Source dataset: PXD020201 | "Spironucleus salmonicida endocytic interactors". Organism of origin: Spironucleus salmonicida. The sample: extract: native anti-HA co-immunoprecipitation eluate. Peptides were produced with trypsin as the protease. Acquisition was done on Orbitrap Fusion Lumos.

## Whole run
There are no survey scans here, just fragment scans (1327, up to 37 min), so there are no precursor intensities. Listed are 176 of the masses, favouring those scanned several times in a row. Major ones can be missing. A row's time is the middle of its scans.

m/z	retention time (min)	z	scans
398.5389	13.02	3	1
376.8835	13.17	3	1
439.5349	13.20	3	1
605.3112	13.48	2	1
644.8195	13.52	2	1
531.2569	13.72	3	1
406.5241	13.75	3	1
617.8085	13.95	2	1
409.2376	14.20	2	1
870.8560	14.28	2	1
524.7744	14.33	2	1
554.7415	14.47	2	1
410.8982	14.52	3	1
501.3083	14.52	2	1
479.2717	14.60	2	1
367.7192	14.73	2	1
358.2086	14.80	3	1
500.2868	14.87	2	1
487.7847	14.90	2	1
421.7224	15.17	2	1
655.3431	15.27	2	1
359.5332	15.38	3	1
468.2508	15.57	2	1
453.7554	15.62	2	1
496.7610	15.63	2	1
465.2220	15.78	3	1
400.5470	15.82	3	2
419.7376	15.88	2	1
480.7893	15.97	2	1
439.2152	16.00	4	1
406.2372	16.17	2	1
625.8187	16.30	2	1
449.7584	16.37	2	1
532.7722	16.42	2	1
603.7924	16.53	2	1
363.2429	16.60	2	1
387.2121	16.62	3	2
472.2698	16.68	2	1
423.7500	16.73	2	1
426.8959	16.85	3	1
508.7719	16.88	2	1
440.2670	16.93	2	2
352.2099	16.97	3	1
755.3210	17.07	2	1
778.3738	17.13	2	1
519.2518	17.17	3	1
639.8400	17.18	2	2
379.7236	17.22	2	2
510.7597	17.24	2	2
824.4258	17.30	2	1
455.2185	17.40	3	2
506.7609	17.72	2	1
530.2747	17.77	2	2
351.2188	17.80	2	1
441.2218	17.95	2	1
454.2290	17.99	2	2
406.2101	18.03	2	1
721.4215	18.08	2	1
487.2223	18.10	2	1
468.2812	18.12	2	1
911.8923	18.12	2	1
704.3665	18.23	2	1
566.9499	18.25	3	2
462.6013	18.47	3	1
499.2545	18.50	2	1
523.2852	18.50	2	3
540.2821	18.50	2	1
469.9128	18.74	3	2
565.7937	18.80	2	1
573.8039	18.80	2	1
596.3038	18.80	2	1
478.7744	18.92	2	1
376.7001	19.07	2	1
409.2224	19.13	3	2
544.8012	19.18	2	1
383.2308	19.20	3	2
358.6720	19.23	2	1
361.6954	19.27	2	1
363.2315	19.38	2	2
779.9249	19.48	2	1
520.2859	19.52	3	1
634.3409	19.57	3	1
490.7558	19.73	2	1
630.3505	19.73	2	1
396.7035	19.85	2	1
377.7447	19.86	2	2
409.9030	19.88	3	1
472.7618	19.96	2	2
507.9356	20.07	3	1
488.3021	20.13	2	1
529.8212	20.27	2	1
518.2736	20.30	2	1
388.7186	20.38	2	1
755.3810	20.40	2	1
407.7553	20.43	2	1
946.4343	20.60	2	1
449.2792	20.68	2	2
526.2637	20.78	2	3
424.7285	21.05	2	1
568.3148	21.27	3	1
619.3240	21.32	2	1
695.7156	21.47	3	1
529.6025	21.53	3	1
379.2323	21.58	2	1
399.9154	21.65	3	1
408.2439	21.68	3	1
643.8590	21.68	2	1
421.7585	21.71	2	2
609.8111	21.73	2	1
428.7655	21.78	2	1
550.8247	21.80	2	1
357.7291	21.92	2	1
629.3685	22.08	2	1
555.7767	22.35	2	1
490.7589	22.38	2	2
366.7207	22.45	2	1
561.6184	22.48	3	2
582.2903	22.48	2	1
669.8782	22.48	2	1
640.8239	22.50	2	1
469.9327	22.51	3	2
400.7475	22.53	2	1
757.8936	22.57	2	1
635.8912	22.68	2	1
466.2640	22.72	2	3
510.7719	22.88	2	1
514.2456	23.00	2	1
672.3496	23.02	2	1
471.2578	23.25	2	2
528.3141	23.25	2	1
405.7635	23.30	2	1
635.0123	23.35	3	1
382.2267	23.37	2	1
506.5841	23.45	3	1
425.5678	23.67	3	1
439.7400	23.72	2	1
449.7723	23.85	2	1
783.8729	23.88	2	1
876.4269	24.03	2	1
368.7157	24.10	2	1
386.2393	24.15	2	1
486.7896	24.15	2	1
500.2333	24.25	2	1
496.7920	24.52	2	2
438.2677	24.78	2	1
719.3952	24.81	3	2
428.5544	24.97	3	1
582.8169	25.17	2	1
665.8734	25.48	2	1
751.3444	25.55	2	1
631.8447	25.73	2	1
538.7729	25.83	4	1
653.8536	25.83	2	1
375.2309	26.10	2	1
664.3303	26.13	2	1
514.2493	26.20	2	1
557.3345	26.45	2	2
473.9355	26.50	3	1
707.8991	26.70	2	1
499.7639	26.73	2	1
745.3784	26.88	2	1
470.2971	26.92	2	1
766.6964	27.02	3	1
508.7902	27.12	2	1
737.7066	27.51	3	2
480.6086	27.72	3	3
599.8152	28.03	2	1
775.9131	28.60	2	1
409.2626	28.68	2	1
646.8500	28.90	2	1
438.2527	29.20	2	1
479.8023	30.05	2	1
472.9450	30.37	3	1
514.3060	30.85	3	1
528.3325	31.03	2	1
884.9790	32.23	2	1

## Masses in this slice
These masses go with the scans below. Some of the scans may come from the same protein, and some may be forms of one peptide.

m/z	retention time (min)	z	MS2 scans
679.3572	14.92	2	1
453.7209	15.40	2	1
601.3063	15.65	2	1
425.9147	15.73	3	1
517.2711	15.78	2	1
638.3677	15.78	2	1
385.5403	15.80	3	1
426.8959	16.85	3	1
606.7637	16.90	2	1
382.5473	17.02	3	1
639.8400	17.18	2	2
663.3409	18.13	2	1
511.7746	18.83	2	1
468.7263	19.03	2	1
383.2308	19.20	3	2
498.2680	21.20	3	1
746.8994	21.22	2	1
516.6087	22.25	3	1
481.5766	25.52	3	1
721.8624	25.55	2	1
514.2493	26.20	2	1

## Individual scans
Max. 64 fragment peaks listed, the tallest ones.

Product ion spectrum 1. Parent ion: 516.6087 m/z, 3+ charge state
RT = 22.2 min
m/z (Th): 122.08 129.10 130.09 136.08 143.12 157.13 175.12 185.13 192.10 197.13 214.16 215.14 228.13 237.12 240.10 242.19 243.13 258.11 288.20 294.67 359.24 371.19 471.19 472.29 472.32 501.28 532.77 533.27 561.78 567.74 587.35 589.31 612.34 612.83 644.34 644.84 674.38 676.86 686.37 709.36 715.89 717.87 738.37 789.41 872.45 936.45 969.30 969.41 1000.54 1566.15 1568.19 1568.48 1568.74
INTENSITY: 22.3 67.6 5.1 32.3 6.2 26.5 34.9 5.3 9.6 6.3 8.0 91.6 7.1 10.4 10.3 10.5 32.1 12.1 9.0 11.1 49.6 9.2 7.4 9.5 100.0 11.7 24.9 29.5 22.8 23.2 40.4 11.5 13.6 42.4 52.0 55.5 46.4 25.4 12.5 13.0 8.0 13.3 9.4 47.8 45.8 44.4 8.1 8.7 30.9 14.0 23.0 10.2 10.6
Sequence: LEQLKM(ox)DSDLALR 0.99
Peak labels: 472.32 [y4], 215.14 [a2], 644.84 [y11-NH3^2], 644.34 [y11-H2O^2], 359.24 [y3], 789.41 [y7], 674.38 [y6], 872.45 [y8-CH4SO], 936.45 [y8], 587.35 [y5], 175.12 [y1], 243.13 [b2], 1000.54 [y9-CH4SO], 533.27 [y9^2 isotope], 157.13 [internal LA-CO], 532.77 [y9^2], 717.87 [y12^2], 258.11 [internal EQ], 589.31 [y10^2], 242.19 [internal LK], 240.10 [internal EQ-H2O], 371.19 [b3], 288.20 [y2], 185.13 [internal LA]

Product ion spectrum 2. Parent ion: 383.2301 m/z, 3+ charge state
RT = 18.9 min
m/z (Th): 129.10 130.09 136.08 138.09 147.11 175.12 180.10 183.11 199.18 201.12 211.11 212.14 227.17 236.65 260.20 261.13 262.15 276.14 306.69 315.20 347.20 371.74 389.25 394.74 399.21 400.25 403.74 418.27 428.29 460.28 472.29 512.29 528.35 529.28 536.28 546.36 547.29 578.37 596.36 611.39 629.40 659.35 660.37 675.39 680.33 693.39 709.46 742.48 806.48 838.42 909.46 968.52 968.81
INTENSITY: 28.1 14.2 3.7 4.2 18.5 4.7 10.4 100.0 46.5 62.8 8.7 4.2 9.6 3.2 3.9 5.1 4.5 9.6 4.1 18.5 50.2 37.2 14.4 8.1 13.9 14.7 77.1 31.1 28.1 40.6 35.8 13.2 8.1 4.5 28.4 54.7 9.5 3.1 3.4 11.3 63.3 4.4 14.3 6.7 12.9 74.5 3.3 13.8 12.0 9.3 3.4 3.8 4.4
Sequence: EVLIM(ox)KGTIK 0.99
Peak labels: 403.74 [y7^2], 693.39 [y6], 629.40 [y6-CH4SO], 201.12 [a2], 546.36 [y5], 347.20 [y6^2], 199.18 [internal LI-CO], 460.28 [y8^2], 371.74 [y7-CH4SO^2], 418.27 [y4], 129.10 [y1-H2O], 428.29 [y8-CH4SO^2], 147.11 [y1], 315.20 [y6-CH4SO^2], 400.25 [y4-H2O], 130.09 [y1-NH3], 742.48 [y7-CH4SO], 806.48 [y7], 227.17 [internal LI], 276.14 [internal M(ox)K], 211.11 [b2-H2O], 528.35 [y5-H2O], 394.74 [y7-H2O^2], 261.13 [internal IM(ox)], 260.20 [y2]

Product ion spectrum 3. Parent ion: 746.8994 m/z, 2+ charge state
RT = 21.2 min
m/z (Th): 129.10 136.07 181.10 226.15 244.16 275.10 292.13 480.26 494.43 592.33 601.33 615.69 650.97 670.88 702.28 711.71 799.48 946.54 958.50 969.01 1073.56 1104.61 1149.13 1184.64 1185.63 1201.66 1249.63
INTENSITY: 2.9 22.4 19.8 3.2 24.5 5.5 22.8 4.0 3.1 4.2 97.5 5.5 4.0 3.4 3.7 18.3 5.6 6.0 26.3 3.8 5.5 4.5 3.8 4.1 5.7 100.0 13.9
Sequence: YQPGTFTNRLAPK 0.90
Peak labels: 1201.66 [y11], 601.33 [y11^2], 244.16 [y2], 292.13 [b2], 136.07 [imm. Y], 1249.63 [b11], 946.54 [y8], 799.48 [y7], 275.10 [b2-NH3], 1104.61 [y10], 592.33 [y11-H2O^2], 1184.64 [y11-NH3], 226.15 [y2-H2O], 129.10 [y1-H2O]

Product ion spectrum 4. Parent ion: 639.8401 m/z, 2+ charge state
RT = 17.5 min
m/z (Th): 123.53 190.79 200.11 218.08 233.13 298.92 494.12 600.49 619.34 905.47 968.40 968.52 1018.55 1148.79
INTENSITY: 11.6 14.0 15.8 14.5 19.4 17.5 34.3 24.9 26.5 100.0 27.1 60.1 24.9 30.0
Sequence: M(ox)IIANTHLGHR 0.90
Peak labels: 905.47 [y8], 619.34 [y5], 1018.55 [y9], 233.13 [a2]

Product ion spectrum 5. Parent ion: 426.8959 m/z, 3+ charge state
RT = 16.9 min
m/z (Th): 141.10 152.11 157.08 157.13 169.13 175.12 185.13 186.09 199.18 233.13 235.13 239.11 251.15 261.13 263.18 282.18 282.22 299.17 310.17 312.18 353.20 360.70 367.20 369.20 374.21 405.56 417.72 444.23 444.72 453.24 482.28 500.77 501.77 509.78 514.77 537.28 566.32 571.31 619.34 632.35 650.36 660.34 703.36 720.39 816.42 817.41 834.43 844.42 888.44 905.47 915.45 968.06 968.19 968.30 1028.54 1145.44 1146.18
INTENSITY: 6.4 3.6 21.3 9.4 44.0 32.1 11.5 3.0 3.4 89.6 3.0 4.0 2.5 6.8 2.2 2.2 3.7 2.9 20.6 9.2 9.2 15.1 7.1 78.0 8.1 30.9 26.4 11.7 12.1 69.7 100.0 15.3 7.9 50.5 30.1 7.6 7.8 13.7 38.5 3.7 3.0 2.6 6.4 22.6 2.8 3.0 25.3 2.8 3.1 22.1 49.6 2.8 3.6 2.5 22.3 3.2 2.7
Sequence: M(ox)IIANTHLGHR 0.99
Peak labels: 482.28 [y4], 233.13 [a2], 369.20 [y3], 453.24 [y8^2], 509.78 [y9^2], 619.34 [y5], 175.12 [y1], 405.56 [prec-CH4SO^3], 417.72 [y7^2], 834.43 [y7], 720.39 [y6], 905.47 [y8], 310.17 [y5^2], 500.77 [y9-H2O^2], 360.70 [y6^2], 444.72 [y8-NH3^2], 444.23 [y8-H2O^2], 185.13 [internal IA], 157.13 [internal IA-CO], 312.18 [y2], 374.21 [b3], 566.32 [y10^2], 261.13 [b2], 703.36 [y6-NH3], 239.11 [internal TH], 888.44 [y8-NH3], 186.09 [internal AN], 299.17 [internal IAN], 816.42 [y7-H2O], 660.34 [b6], 251.15 [internal HL]

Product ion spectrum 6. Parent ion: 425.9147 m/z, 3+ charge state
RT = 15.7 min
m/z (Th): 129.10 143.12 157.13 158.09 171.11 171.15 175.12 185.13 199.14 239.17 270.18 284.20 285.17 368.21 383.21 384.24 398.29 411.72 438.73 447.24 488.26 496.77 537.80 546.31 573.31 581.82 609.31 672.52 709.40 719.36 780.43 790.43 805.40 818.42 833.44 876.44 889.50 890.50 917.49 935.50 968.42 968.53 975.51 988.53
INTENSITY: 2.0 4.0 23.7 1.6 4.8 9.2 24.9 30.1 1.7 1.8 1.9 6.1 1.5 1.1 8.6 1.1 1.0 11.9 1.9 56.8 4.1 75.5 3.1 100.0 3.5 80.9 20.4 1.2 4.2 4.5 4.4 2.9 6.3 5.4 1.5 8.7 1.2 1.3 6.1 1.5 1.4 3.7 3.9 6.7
Sequence: IAVVAGRPEAHR 0.99
Peak labels: 546.31 [y10^2], 581.82 [y11^2], 496.77 [y9^2], 447.24 [y8^2], 185.13 [b2], 175.12 [y1], 157.13 [a2], 609.31 [y5], 411.72 [y7^2], 171.15 [internal VV-CO], 876.44 [y8-NH3], 383.21 [y3], 805.40 [y7-NH3], 284.20 [b3], 171.11 [internal AV], 488.26 [y9-NH3^2], 143.12 [internal AV-CO], 975.51 [y9-NH3], 573.31 [y11-NH3^2], 270.18 [internal AVV], 438.73 [y8-NH3^2], 199.14 [internal VV], 158.09 [y1-NH3], 285.17 [internal AGR]

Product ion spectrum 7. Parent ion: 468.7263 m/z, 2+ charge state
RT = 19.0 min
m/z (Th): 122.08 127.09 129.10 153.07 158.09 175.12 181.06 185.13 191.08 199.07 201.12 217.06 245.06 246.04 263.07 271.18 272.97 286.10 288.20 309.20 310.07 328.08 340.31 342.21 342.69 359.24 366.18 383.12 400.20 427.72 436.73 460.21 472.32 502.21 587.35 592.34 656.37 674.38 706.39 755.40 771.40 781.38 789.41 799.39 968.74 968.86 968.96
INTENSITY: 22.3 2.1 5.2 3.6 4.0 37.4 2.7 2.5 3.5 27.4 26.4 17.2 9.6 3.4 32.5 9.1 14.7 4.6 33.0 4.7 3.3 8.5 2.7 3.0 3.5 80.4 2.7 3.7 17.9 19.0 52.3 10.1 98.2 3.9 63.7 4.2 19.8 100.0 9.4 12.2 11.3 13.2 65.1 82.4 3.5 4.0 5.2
Compared with scan 1, the neutral mass is about 611.37 Da lighter. The peaks in common include scan 1's y1, y2, y3, y4, y5, y6 and y7.
Sequence: M(ox)DSDLALR 0.99
Peak labels: 674.38 [y6], 472.32 [y4], 359.24 [y3], 789.41 [y7], 587.35 [y5], 436.73 [prec-CH4SO^2], 175.12 [y1], 288.20 [y2], 263.07 [b2], 199.07 [b2-CH4SO], 656.37 [y6-H2O], 771.40 [y7-H2O], 460.21 [prec-NH3^2], 245.06 [b2-H2O], 271.18 [y2-NH3], 286.10 [b3-CH4SO], 158.09 [y1-NH3], 342.21 [y3-NH3], 185.13 [internal LA]

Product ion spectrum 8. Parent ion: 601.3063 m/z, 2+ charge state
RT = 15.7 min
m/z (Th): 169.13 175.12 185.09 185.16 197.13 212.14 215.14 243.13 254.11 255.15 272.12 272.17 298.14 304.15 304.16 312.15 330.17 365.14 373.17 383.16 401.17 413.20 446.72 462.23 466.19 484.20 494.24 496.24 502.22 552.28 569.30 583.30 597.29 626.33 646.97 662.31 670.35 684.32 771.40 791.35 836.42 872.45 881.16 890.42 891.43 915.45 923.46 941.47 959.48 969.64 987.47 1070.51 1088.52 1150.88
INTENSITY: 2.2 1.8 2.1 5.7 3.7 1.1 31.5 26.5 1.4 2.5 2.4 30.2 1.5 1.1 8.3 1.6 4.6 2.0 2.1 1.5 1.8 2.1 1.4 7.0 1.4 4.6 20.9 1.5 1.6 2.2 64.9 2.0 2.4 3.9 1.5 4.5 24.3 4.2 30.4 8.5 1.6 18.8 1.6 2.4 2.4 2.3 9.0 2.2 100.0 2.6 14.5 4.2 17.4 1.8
Sequence: IESTTTPAEPR 0.99
Peak labels: 959.48 [y9], 569.30 [y5], 215.14 [a2], 771.40 [y7], 272.17 [y2], 243.13 [b2], 670.35 [y6], 872.45 [y8], 1088.52 [y10], 330.17 [b3], 1070.51 [y10-H2O], 255.15 [y2-NH3], 941.47 [y9-H2O], 552.28 [y5-NH3], 413.20 [b4-H2O], 175.12 [y1], 312.15 [b3-H2O], 298.14 [internal PAE]

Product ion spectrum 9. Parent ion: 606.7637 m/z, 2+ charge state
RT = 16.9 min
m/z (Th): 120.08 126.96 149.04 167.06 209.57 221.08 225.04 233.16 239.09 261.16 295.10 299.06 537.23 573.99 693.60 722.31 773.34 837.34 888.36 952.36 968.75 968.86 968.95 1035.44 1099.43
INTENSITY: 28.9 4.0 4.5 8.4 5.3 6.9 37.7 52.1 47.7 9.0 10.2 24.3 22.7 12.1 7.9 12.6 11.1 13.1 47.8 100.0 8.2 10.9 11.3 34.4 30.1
Sequence: IFDDNANM(ox)EK 0.99
Peak labels: 952.36 [y8], 233.16 [a2], 888.36 [y8-CH4SO], 1035.44 [y9-CH4SO], 1099.43 [y9], 120.08 [imm. F], 537.23 [y4], 837.34 [y7], 722.31 [y6], 773.34 [y7-CH4SO], 261.16 [b2]

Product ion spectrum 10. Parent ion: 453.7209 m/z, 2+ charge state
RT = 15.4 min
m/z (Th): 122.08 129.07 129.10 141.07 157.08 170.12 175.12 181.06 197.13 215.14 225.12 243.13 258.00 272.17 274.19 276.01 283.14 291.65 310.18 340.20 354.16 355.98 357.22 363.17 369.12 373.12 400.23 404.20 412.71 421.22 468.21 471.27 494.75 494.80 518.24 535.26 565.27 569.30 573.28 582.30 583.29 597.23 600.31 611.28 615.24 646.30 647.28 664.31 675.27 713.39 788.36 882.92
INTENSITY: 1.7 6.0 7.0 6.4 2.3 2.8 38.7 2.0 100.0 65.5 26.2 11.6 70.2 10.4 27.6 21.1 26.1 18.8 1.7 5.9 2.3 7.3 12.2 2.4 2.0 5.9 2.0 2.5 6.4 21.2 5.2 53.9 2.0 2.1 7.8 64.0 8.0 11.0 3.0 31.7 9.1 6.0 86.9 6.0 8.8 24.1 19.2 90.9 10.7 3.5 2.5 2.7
Sequence: ELENM(ox)VR 0.99
Peak labels: 664.31 [y5], 600.31 [y5-CH4SO], 215.14 [a2], 535.26 [y4], 471.27 [y4-CH4SO], 175.12 [y1], 274.19 [y2], 225.12 [b2-H2O], 646.30 [y5-H2O], 421.22 [y3], 647.28 [y5-NH3], 357.22 [y3-CH4SO], 243.13 [b2], 615.24 [b5-H2O], 518.24 [y4-NH3], 468.21 [b4-H2O], 713.39 [y6-CH4SO], 354.16 [b3-H2O]

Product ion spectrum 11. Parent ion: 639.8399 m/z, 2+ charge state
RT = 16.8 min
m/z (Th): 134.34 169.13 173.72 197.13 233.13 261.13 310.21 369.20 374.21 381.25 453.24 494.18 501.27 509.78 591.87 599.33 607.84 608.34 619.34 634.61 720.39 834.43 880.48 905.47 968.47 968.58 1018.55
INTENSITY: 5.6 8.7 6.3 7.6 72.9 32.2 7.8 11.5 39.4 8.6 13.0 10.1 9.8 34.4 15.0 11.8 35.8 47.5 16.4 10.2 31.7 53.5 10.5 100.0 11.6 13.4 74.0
The same precursor as scan 4. The peaks in common include scan 4's y5, y8 and y9.
Sequence: M(ox)IIANTHLGHR 0.99
Peak labels: 905.47 [y8], 1018.55 [y9], 233.13 [a2], 834.43 [y7], 608.34 [prec-CH4SO^2 isotope], 374.21 [b3], 607.84 [prec-CH4SO^2], 509.78 [y9^2], 261.13 [b2], 720.39 [y6], 619.34 [y5], 453.24 [y8^2], 369.20 [y3], 501.27 [y9-NH3^2], 381.25 [b4-CH4SO], 310.21 [b3-CH4SO], 197.13 [b2-CH4SO]

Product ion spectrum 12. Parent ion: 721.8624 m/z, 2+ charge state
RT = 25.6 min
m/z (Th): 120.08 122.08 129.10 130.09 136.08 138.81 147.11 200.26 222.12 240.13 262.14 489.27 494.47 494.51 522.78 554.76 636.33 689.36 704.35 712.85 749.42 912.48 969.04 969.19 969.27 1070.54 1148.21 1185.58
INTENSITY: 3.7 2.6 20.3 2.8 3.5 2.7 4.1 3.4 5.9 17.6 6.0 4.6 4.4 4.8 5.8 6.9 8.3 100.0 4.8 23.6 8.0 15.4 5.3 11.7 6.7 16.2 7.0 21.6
Sequence: EKDGTYIFNLDK 0.99
Peak labels: 712.85 [prec-H2O^2], 1185.58 [y10], 129.10 [y1-H2O], 240.13 [b2-H2O], 1070.54 [y9], 912.48 [y7], 636.33 [y5], 749.42 [y6], 262.14 [y2], 489.27 [y4], 147.11 [y1], 120.08 [imm. F], 136.08 [imm. Y], 130.09 [y1-NH3]

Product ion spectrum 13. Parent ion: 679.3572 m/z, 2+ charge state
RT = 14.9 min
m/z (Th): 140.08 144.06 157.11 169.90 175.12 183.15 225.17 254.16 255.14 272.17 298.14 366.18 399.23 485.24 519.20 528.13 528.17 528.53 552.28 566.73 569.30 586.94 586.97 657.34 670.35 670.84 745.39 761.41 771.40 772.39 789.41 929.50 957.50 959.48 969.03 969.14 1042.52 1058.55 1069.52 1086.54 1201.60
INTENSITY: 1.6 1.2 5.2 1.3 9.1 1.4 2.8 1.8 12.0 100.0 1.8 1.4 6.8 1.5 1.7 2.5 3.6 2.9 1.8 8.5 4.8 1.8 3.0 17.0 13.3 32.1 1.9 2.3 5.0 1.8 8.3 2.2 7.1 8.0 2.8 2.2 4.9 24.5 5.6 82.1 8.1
Relative to scan 8, the neutral mass is about 156.10 Da heavier. Recurring here: that scan's y1, y2, y5, y6, y7 and y9. Shifted by that mass: scan 8's b2 to 399.23 (b3 here).
Sequence: RIESTTTPAEPR 0.99
Peak labels: 272.17 [y2], 1086.54 [b10], 670.84 [prec-NH3^2], 1058.55 [a10], 670.35 [y6], 255.14 [y2-NH3], 175.12 [y1], 789.41 [b7], 1201.60 [y11], 959.48 [y9], 957.50 [b9], 399.23 [b3], 1069.52 [b10-NH3], 157.11 [y1-H2O], 771.40 [y7], 569.30 [y5], 761.41 [a7], 929.50 [a9], 254.16 [y2-H2O], 298.14 [internal PAE], 552.28 [y5-NH3]

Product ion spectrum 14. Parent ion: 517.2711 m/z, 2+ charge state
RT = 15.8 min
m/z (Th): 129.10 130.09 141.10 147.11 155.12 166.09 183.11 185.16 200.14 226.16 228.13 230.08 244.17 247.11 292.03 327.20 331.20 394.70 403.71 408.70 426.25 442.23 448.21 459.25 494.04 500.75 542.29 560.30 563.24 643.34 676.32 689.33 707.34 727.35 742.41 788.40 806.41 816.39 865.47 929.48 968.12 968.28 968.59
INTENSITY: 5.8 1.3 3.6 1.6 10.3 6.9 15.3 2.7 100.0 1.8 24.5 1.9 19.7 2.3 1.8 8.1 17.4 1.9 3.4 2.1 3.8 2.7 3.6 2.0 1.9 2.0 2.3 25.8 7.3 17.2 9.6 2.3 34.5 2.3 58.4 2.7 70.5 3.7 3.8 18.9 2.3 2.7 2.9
Sequence: NIVDNAM(ox)LK 0.98
Peak labels: 200.14 [a2], 806.41 [y7], 742.41 [y7-CH4SO], 707.34 [y6], 228.13 [b2], 643.34 [y6-CH4SO], 327.20 [b3], 129.10 [y1-H2O], 403.71 [y7^2], 442.23 [b4], 788.40 [y7-H2O], 689.33 [y6-H2O], 394.70 [y7-H2O^2], 147.11 [y1], 130.09 [y1-NH3]

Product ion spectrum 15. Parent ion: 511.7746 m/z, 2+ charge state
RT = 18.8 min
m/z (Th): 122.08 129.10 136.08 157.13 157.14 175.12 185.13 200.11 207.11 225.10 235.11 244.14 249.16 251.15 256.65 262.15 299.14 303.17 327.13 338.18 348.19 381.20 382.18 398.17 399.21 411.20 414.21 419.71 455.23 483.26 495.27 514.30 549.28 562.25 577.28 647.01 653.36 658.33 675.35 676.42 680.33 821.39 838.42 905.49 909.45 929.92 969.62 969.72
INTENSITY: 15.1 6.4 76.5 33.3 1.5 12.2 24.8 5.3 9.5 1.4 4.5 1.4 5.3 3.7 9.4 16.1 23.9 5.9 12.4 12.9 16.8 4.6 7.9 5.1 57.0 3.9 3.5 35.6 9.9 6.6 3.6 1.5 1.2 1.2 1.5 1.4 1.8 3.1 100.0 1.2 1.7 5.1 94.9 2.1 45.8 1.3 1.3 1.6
Sequence: LAYYIHSR 0.99
Peak labels: 675.35 [y5], 838.42 [y6], 136.08 [imm. Y], 399.21 [y3], 909.45 [y7], 419.71 [y6^2], 157.13 [a2], 185.13 [b2], 299.14 [internal YY-CO], 348.19 [b3], 262.15 [y2], 338.18 [y5^2], 327.13 [internal YY], 175.12 [y1], 455.23 [y7^2], 207.11 [internal AY-CO], 256.65 [y4^2], 382.18 [y3-NH3], 821.39 [y6-NH3], 398.17 [internal AYY], 381.20 [b6^2], 235.11 [internal AY], 411.20 [y6-NH3^2], 251.15 [internal IH], 495.27 [y4-NH3], 414.21 [internal YIH], 658.33 [y5-NH3], 577.28 [internal YYIH], 244.14 [y2-H2O], 225.10 [internal HS]

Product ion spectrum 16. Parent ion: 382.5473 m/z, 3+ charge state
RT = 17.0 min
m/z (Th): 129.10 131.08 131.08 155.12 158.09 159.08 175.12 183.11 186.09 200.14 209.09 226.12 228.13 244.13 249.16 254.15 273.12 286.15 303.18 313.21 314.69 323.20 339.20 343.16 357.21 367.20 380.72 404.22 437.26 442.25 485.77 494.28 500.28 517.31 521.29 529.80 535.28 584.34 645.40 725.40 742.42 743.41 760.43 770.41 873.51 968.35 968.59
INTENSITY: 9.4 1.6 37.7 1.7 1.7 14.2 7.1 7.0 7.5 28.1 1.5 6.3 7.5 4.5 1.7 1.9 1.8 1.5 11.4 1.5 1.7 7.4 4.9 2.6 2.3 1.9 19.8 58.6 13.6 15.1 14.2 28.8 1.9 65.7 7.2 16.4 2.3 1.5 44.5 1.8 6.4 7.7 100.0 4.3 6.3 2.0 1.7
Sequence: SANIDKLTQR 0.99
Peak labels: 760.43 [y6], 517.31 [y4], 404.22 [y3], 645.40 [y5], 131.08 [a2], 494.28 [y8^2], 200.14 [internal NI-CO], 380.72 [y6^2], 529.80 [y9^2], 159.08 [b2], 485.77 [y8-NH3^2], 437.26 [y7^2], 303.18 [y2], 743.41 [y6-NH3], 228.13 [internal NI], 186.09 [internal AN], 323.20 [y5^2], 521.29 [y9-NH3^2], 175.12 [y1], 873.51 [y7], 244.13 [internal DK], 343.16 [internal NID], 357.21 [internal IDK], 500.28 [y4-NH3], 273.12 [b3], 314.69 [y5-NH3^2], 158.09 [y1-NH3], 286.15 [y2-NH3]

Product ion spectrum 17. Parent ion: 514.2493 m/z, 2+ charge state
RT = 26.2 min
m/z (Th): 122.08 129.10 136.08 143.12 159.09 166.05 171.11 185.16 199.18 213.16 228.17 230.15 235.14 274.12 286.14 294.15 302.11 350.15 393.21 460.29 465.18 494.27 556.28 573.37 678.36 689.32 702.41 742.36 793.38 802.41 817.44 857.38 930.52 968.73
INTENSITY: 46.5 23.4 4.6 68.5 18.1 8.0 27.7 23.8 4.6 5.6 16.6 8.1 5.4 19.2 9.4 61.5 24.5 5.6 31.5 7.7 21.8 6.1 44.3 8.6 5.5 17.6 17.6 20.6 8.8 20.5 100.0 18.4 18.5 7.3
Sequence: GLDWYVKM(ox) 0.99
Peak labels: 143.12 [a2], 294.15 [y2], 556.28 [y4], 393.21 [y3], 171.11 [b2], 302.11 [internal DW], 465.18 [internal DWY], 742.36 [y5], 274.12 [internal DW-CO], 857.38 [y6], 159.09 [imm. W], 228.17 [internal VK], 286.14 [b3], 793.38 [y6-CH4SO], 230.15 [y2-CH4SO], 166.05 [y1], 350.15 [internal WY], 678.36 [y5-CH4SO], 136.08 [imm. Y]

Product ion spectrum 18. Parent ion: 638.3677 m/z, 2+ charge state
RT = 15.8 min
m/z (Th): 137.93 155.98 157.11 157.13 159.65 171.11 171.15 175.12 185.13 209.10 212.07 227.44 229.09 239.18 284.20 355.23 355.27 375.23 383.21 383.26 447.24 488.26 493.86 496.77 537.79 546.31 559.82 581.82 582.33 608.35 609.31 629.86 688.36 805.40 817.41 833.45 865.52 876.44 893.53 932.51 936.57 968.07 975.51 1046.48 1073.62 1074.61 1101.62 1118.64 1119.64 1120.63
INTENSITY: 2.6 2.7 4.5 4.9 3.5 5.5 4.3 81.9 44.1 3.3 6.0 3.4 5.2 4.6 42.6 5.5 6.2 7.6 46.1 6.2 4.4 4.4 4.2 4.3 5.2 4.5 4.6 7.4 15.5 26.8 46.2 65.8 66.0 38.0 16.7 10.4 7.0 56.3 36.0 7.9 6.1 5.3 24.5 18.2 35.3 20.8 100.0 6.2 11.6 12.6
Same neutral mass as scan 6, at another charge and at about the same time. Shared peaks include scan 6's b3, y1, y3, y5, y8^2, y9^2, y10^2 and y11^2.
Sequence: IAVVAGRPEAHR 0.99
Peak labels: 1101.62 [b11], 175.12 [y1], 629.86 [prec-NH3^2], 876.44 [y8-NH3], 609.31 [y5], 383.21 [y3], 185.13 [b2], 284.20 [b3], 805.40 [y7-NH3], 893.53 [b9], 1073.62 [a11], 975.51 [y9-NH3], 581.82 [y11^2], 865.52 [a9], 383.26 [b4], 355.27 [a4], 171.11 [internal AV], 537.79 [y10-NH3^2], 157.13 [a2], 157.11 [y1-H2O], 546.31 [y10^2], 488.26 [y9-NH3^2], 447.24 [y8^2], 496.77 [y9^2], 209.10 [internal AH]
Probable second peptide in the scan: NNDNEPTDSIR, 2+, precursor 637.78. Ions: 229.09 [b2], 375.23 [y3], 688.36 [y6], 817.41 [y7], 1046.48 [y9]

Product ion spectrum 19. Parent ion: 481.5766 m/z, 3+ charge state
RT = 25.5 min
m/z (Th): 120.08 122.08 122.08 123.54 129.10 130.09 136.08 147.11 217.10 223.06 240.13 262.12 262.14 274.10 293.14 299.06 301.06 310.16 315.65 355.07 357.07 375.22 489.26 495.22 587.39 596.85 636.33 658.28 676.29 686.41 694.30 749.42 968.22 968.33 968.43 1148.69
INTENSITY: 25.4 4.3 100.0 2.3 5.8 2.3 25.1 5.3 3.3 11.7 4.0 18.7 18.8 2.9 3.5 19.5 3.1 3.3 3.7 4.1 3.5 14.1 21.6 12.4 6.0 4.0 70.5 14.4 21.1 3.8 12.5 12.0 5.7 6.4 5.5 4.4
Same neutral mass as scan 12, at another charge and at about the same time. The peaks in common include that scan's y1, y2, y4, y5 and y6.
Sequence: EKDGTYIFNLDK 0.99
Peak labels: 636.33 [y5], 120.08 [imm. F], 136.08 [imm. Y], 489.26 [y4], 676.29 [b6-H2O], 262.14 [y2], 262.12 [internal FN], 375.22 [y3], 694.30 [b6], 749.42 [y6], 129.10 [y1-H2O], 147.11 [y1], 240.13 [b2-H2O], 310.16 [y5-NH3^2], 274.10 [internal DGT], 130.09 [y1-NH3]

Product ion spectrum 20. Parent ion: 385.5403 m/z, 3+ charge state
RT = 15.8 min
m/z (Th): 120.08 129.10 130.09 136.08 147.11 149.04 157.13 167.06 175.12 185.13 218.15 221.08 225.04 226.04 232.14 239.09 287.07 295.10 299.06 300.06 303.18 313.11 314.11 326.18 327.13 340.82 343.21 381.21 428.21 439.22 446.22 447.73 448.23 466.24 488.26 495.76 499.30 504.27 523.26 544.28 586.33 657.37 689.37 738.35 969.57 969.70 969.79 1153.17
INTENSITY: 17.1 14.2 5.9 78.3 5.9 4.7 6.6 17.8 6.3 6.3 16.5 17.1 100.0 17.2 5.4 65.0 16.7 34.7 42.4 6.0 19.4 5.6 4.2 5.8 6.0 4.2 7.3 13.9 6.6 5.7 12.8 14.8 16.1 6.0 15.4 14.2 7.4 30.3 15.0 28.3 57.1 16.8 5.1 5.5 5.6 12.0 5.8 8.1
Sequence: FIRSQGYAGR 0.99
Peak labels: 136.08 [imm. Y], 504.27 [y9^2], 303.18 [y3], 120.08 [imm. F], 448.23 [y4-H2O], 523.26 [y5], 447.73 [y8^2], 495.76 [y9-NH3^2], 175.12 [y1], 466.24 [y4], 439.22 [y8-NH3^2], 738.35 [y7], 232.14 [y2], 689.37 [b6]
Probable second peptide in the scan: LASGVPAR, 2+, precursor 385.73. Ions: 185.13 [b2], 343.21 [y3], 499.30 [y5], 586.33 [y6], 657.37 [y7]

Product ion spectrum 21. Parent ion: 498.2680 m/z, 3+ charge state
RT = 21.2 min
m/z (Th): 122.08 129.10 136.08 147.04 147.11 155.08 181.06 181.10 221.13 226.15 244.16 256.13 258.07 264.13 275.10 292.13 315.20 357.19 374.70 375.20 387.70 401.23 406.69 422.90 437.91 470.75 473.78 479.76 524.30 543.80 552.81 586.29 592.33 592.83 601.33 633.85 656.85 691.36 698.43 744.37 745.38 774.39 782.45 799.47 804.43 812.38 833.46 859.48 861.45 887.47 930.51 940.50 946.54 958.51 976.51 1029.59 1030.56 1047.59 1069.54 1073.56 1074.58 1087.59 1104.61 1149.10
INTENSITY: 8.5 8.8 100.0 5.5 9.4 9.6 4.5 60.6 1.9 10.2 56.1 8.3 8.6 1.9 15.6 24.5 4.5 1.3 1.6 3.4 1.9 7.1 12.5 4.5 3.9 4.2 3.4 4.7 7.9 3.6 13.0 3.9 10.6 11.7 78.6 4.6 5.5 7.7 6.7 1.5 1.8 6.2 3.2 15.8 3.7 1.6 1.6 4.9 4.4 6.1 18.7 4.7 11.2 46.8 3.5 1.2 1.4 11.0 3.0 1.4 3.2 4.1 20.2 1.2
The same neutral mass as scan 3, at another charge and at about the same time. Shared peaks include scan 3's b2, y2, y7, y8, y10 and y11^2.
Sequence: YQPGTFTNRLAPK 0.99
Peak labels: 136.08 [imm. Y], 601.33 [y11^2], 244.16 [y2], 292.13 [b2], 1104.61 [y10], 799.47 [y7], 275.10 [b2-NH3], 552.81 [y10^2], 592.83 [y11-H2O^2 isotope], 946.54 [y8], 1047.59 [y9], 592.33 [y11-H2O^2], 226.15 [y2-H2O], 155.08 [internal PG], 147.11 [y1], 129.10 [y1-H2O], 256.13 [internal PGT], 524.30 [y9^2], 401.23 [y11^3], 698.43 [y6], 656.85 [y12-NH3^2], 315.20 [y3], 1087.59 [y10-NH3], 543.80 [y10-H2O^2], 473.78 [y8^2], 782.45 [y7-NH3], 264.13 [a2], 1030.56 [y9-NH3], 1029.59 [y9-H2O]

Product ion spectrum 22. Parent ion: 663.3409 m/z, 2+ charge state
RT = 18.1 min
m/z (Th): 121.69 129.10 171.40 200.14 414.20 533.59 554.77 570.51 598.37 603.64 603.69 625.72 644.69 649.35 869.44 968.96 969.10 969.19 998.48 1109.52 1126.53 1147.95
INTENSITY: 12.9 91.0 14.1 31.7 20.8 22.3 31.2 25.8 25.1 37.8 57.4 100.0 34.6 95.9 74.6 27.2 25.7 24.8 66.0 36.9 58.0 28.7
Sequence: AKQEGYPYIEK 0.90
Peak labels: 649.35 [y5], 129.10 [y1-H2O], 869.44 [y7], 998.48 [y8], 1126.53 [y9], 1109.52 [y9-NH3], 200.14 [b2], 554.77 [y9-H2O^2]

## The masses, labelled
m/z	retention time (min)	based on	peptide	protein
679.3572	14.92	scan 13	RIESTTTPAEPR	Uncharacterized protein (V6LRE1)
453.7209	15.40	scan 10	ELENM(ox)VR	Uncharacterized protein (V6LRE1)
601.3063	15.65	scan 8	IESTTTPAEPR	Uncharacterized protein (V6LRE1)
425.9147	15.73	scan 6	IAVVAGRPEAHR	Small ribosomal subunit protein uS2 (V6LCN2)
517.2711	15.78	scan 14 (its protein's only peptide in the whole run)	NIVDNAM(ox)LK	Uncharacterized protein (V6LIU6) (rests on one peptide)
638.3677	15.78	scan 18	IAVVAGRPEAHR	Small ribosomal subunit protein uS2 (V6LCN2)
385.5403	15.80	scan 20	FIRSQGYAGR	Small ribosomal subunit protein uS2 (V6LCN2)
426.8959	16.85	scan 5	M(ox)IIANTHLGHR	Small ribosomal subunit protein uS2 (V6LCN2)
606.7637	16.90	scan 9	IFDDNANM(ox)EK	Rubrerythrin 2 (K7RUL0)
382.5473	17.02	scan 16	SANIDKLTQR	Uncharacterized protein (V6LRE1)
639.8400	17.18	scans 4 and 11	M(ox)IIANTHLGHR	Small ribosomal subunit protein uS2 (V6LCN2)
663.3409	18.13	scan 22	AKQEGYPYIEK	Rubrerythrin 2 (K7RUL0)
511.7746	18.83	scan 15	LAYYIHSR	Small ribosomal subunit protein uS2 (V6LCN2)
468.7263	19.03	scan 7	M(ox)DSDLALR	Uncharacterized protein (V6LRE1)
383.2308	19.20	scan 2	EVLIM(ox)KGTIK	Small ribosomal subunit protein uS2 (V6LCN2)
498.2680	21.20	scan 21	YQPGTFTNRLAPK	Small ribosomal subunit protein uS2 (V6LCN2)
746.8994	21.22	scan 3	YQPGTFTNRLAPK	Small ribosomal subunit protein uS2 (V6LCN2)
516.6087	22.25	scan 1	LEQLKM(ox)DSDLALR	Uncharacterized protein (V6LRE1)
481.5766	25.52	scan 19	EKDGTYIFNLDK	Small ribosomal subunit protein uS2 (V6LCN2)
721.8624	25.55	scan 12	EKDGTYIFNLDK	Small ribosomal subunit protein uS2 (V6LCN2)
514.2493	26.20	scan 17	GLDWYVKM(ox)	Rubrerythrin 2 (K7RUL0)

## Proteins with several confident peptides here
- Scans 1, 7, 8, 10, 13 and 16: 6 peptides of Uncharacterized protein (SS50377_12728, V6LRE1). These scans cover residues 15-27, 128-144 and 172-183 of its 299 residues.
- Scans 2, 3, 4, 5, 6, 11, 12, 15, 18, 19, 20 and 21: 7 peptides of Small ribosomal subunit protein uS2 (SS50377_18542, V6LCN2). These scans cover residues 13-23, 29-48, 69-80, 88-110 and 176-185 of its 226 residues.
- Scans 9, 17 and 22: 3 peptides of Rubrerythrin 2 (SS50377_11802, K7RUL0). These scans cover residues 35-55 and 188-195 of its 195 residues.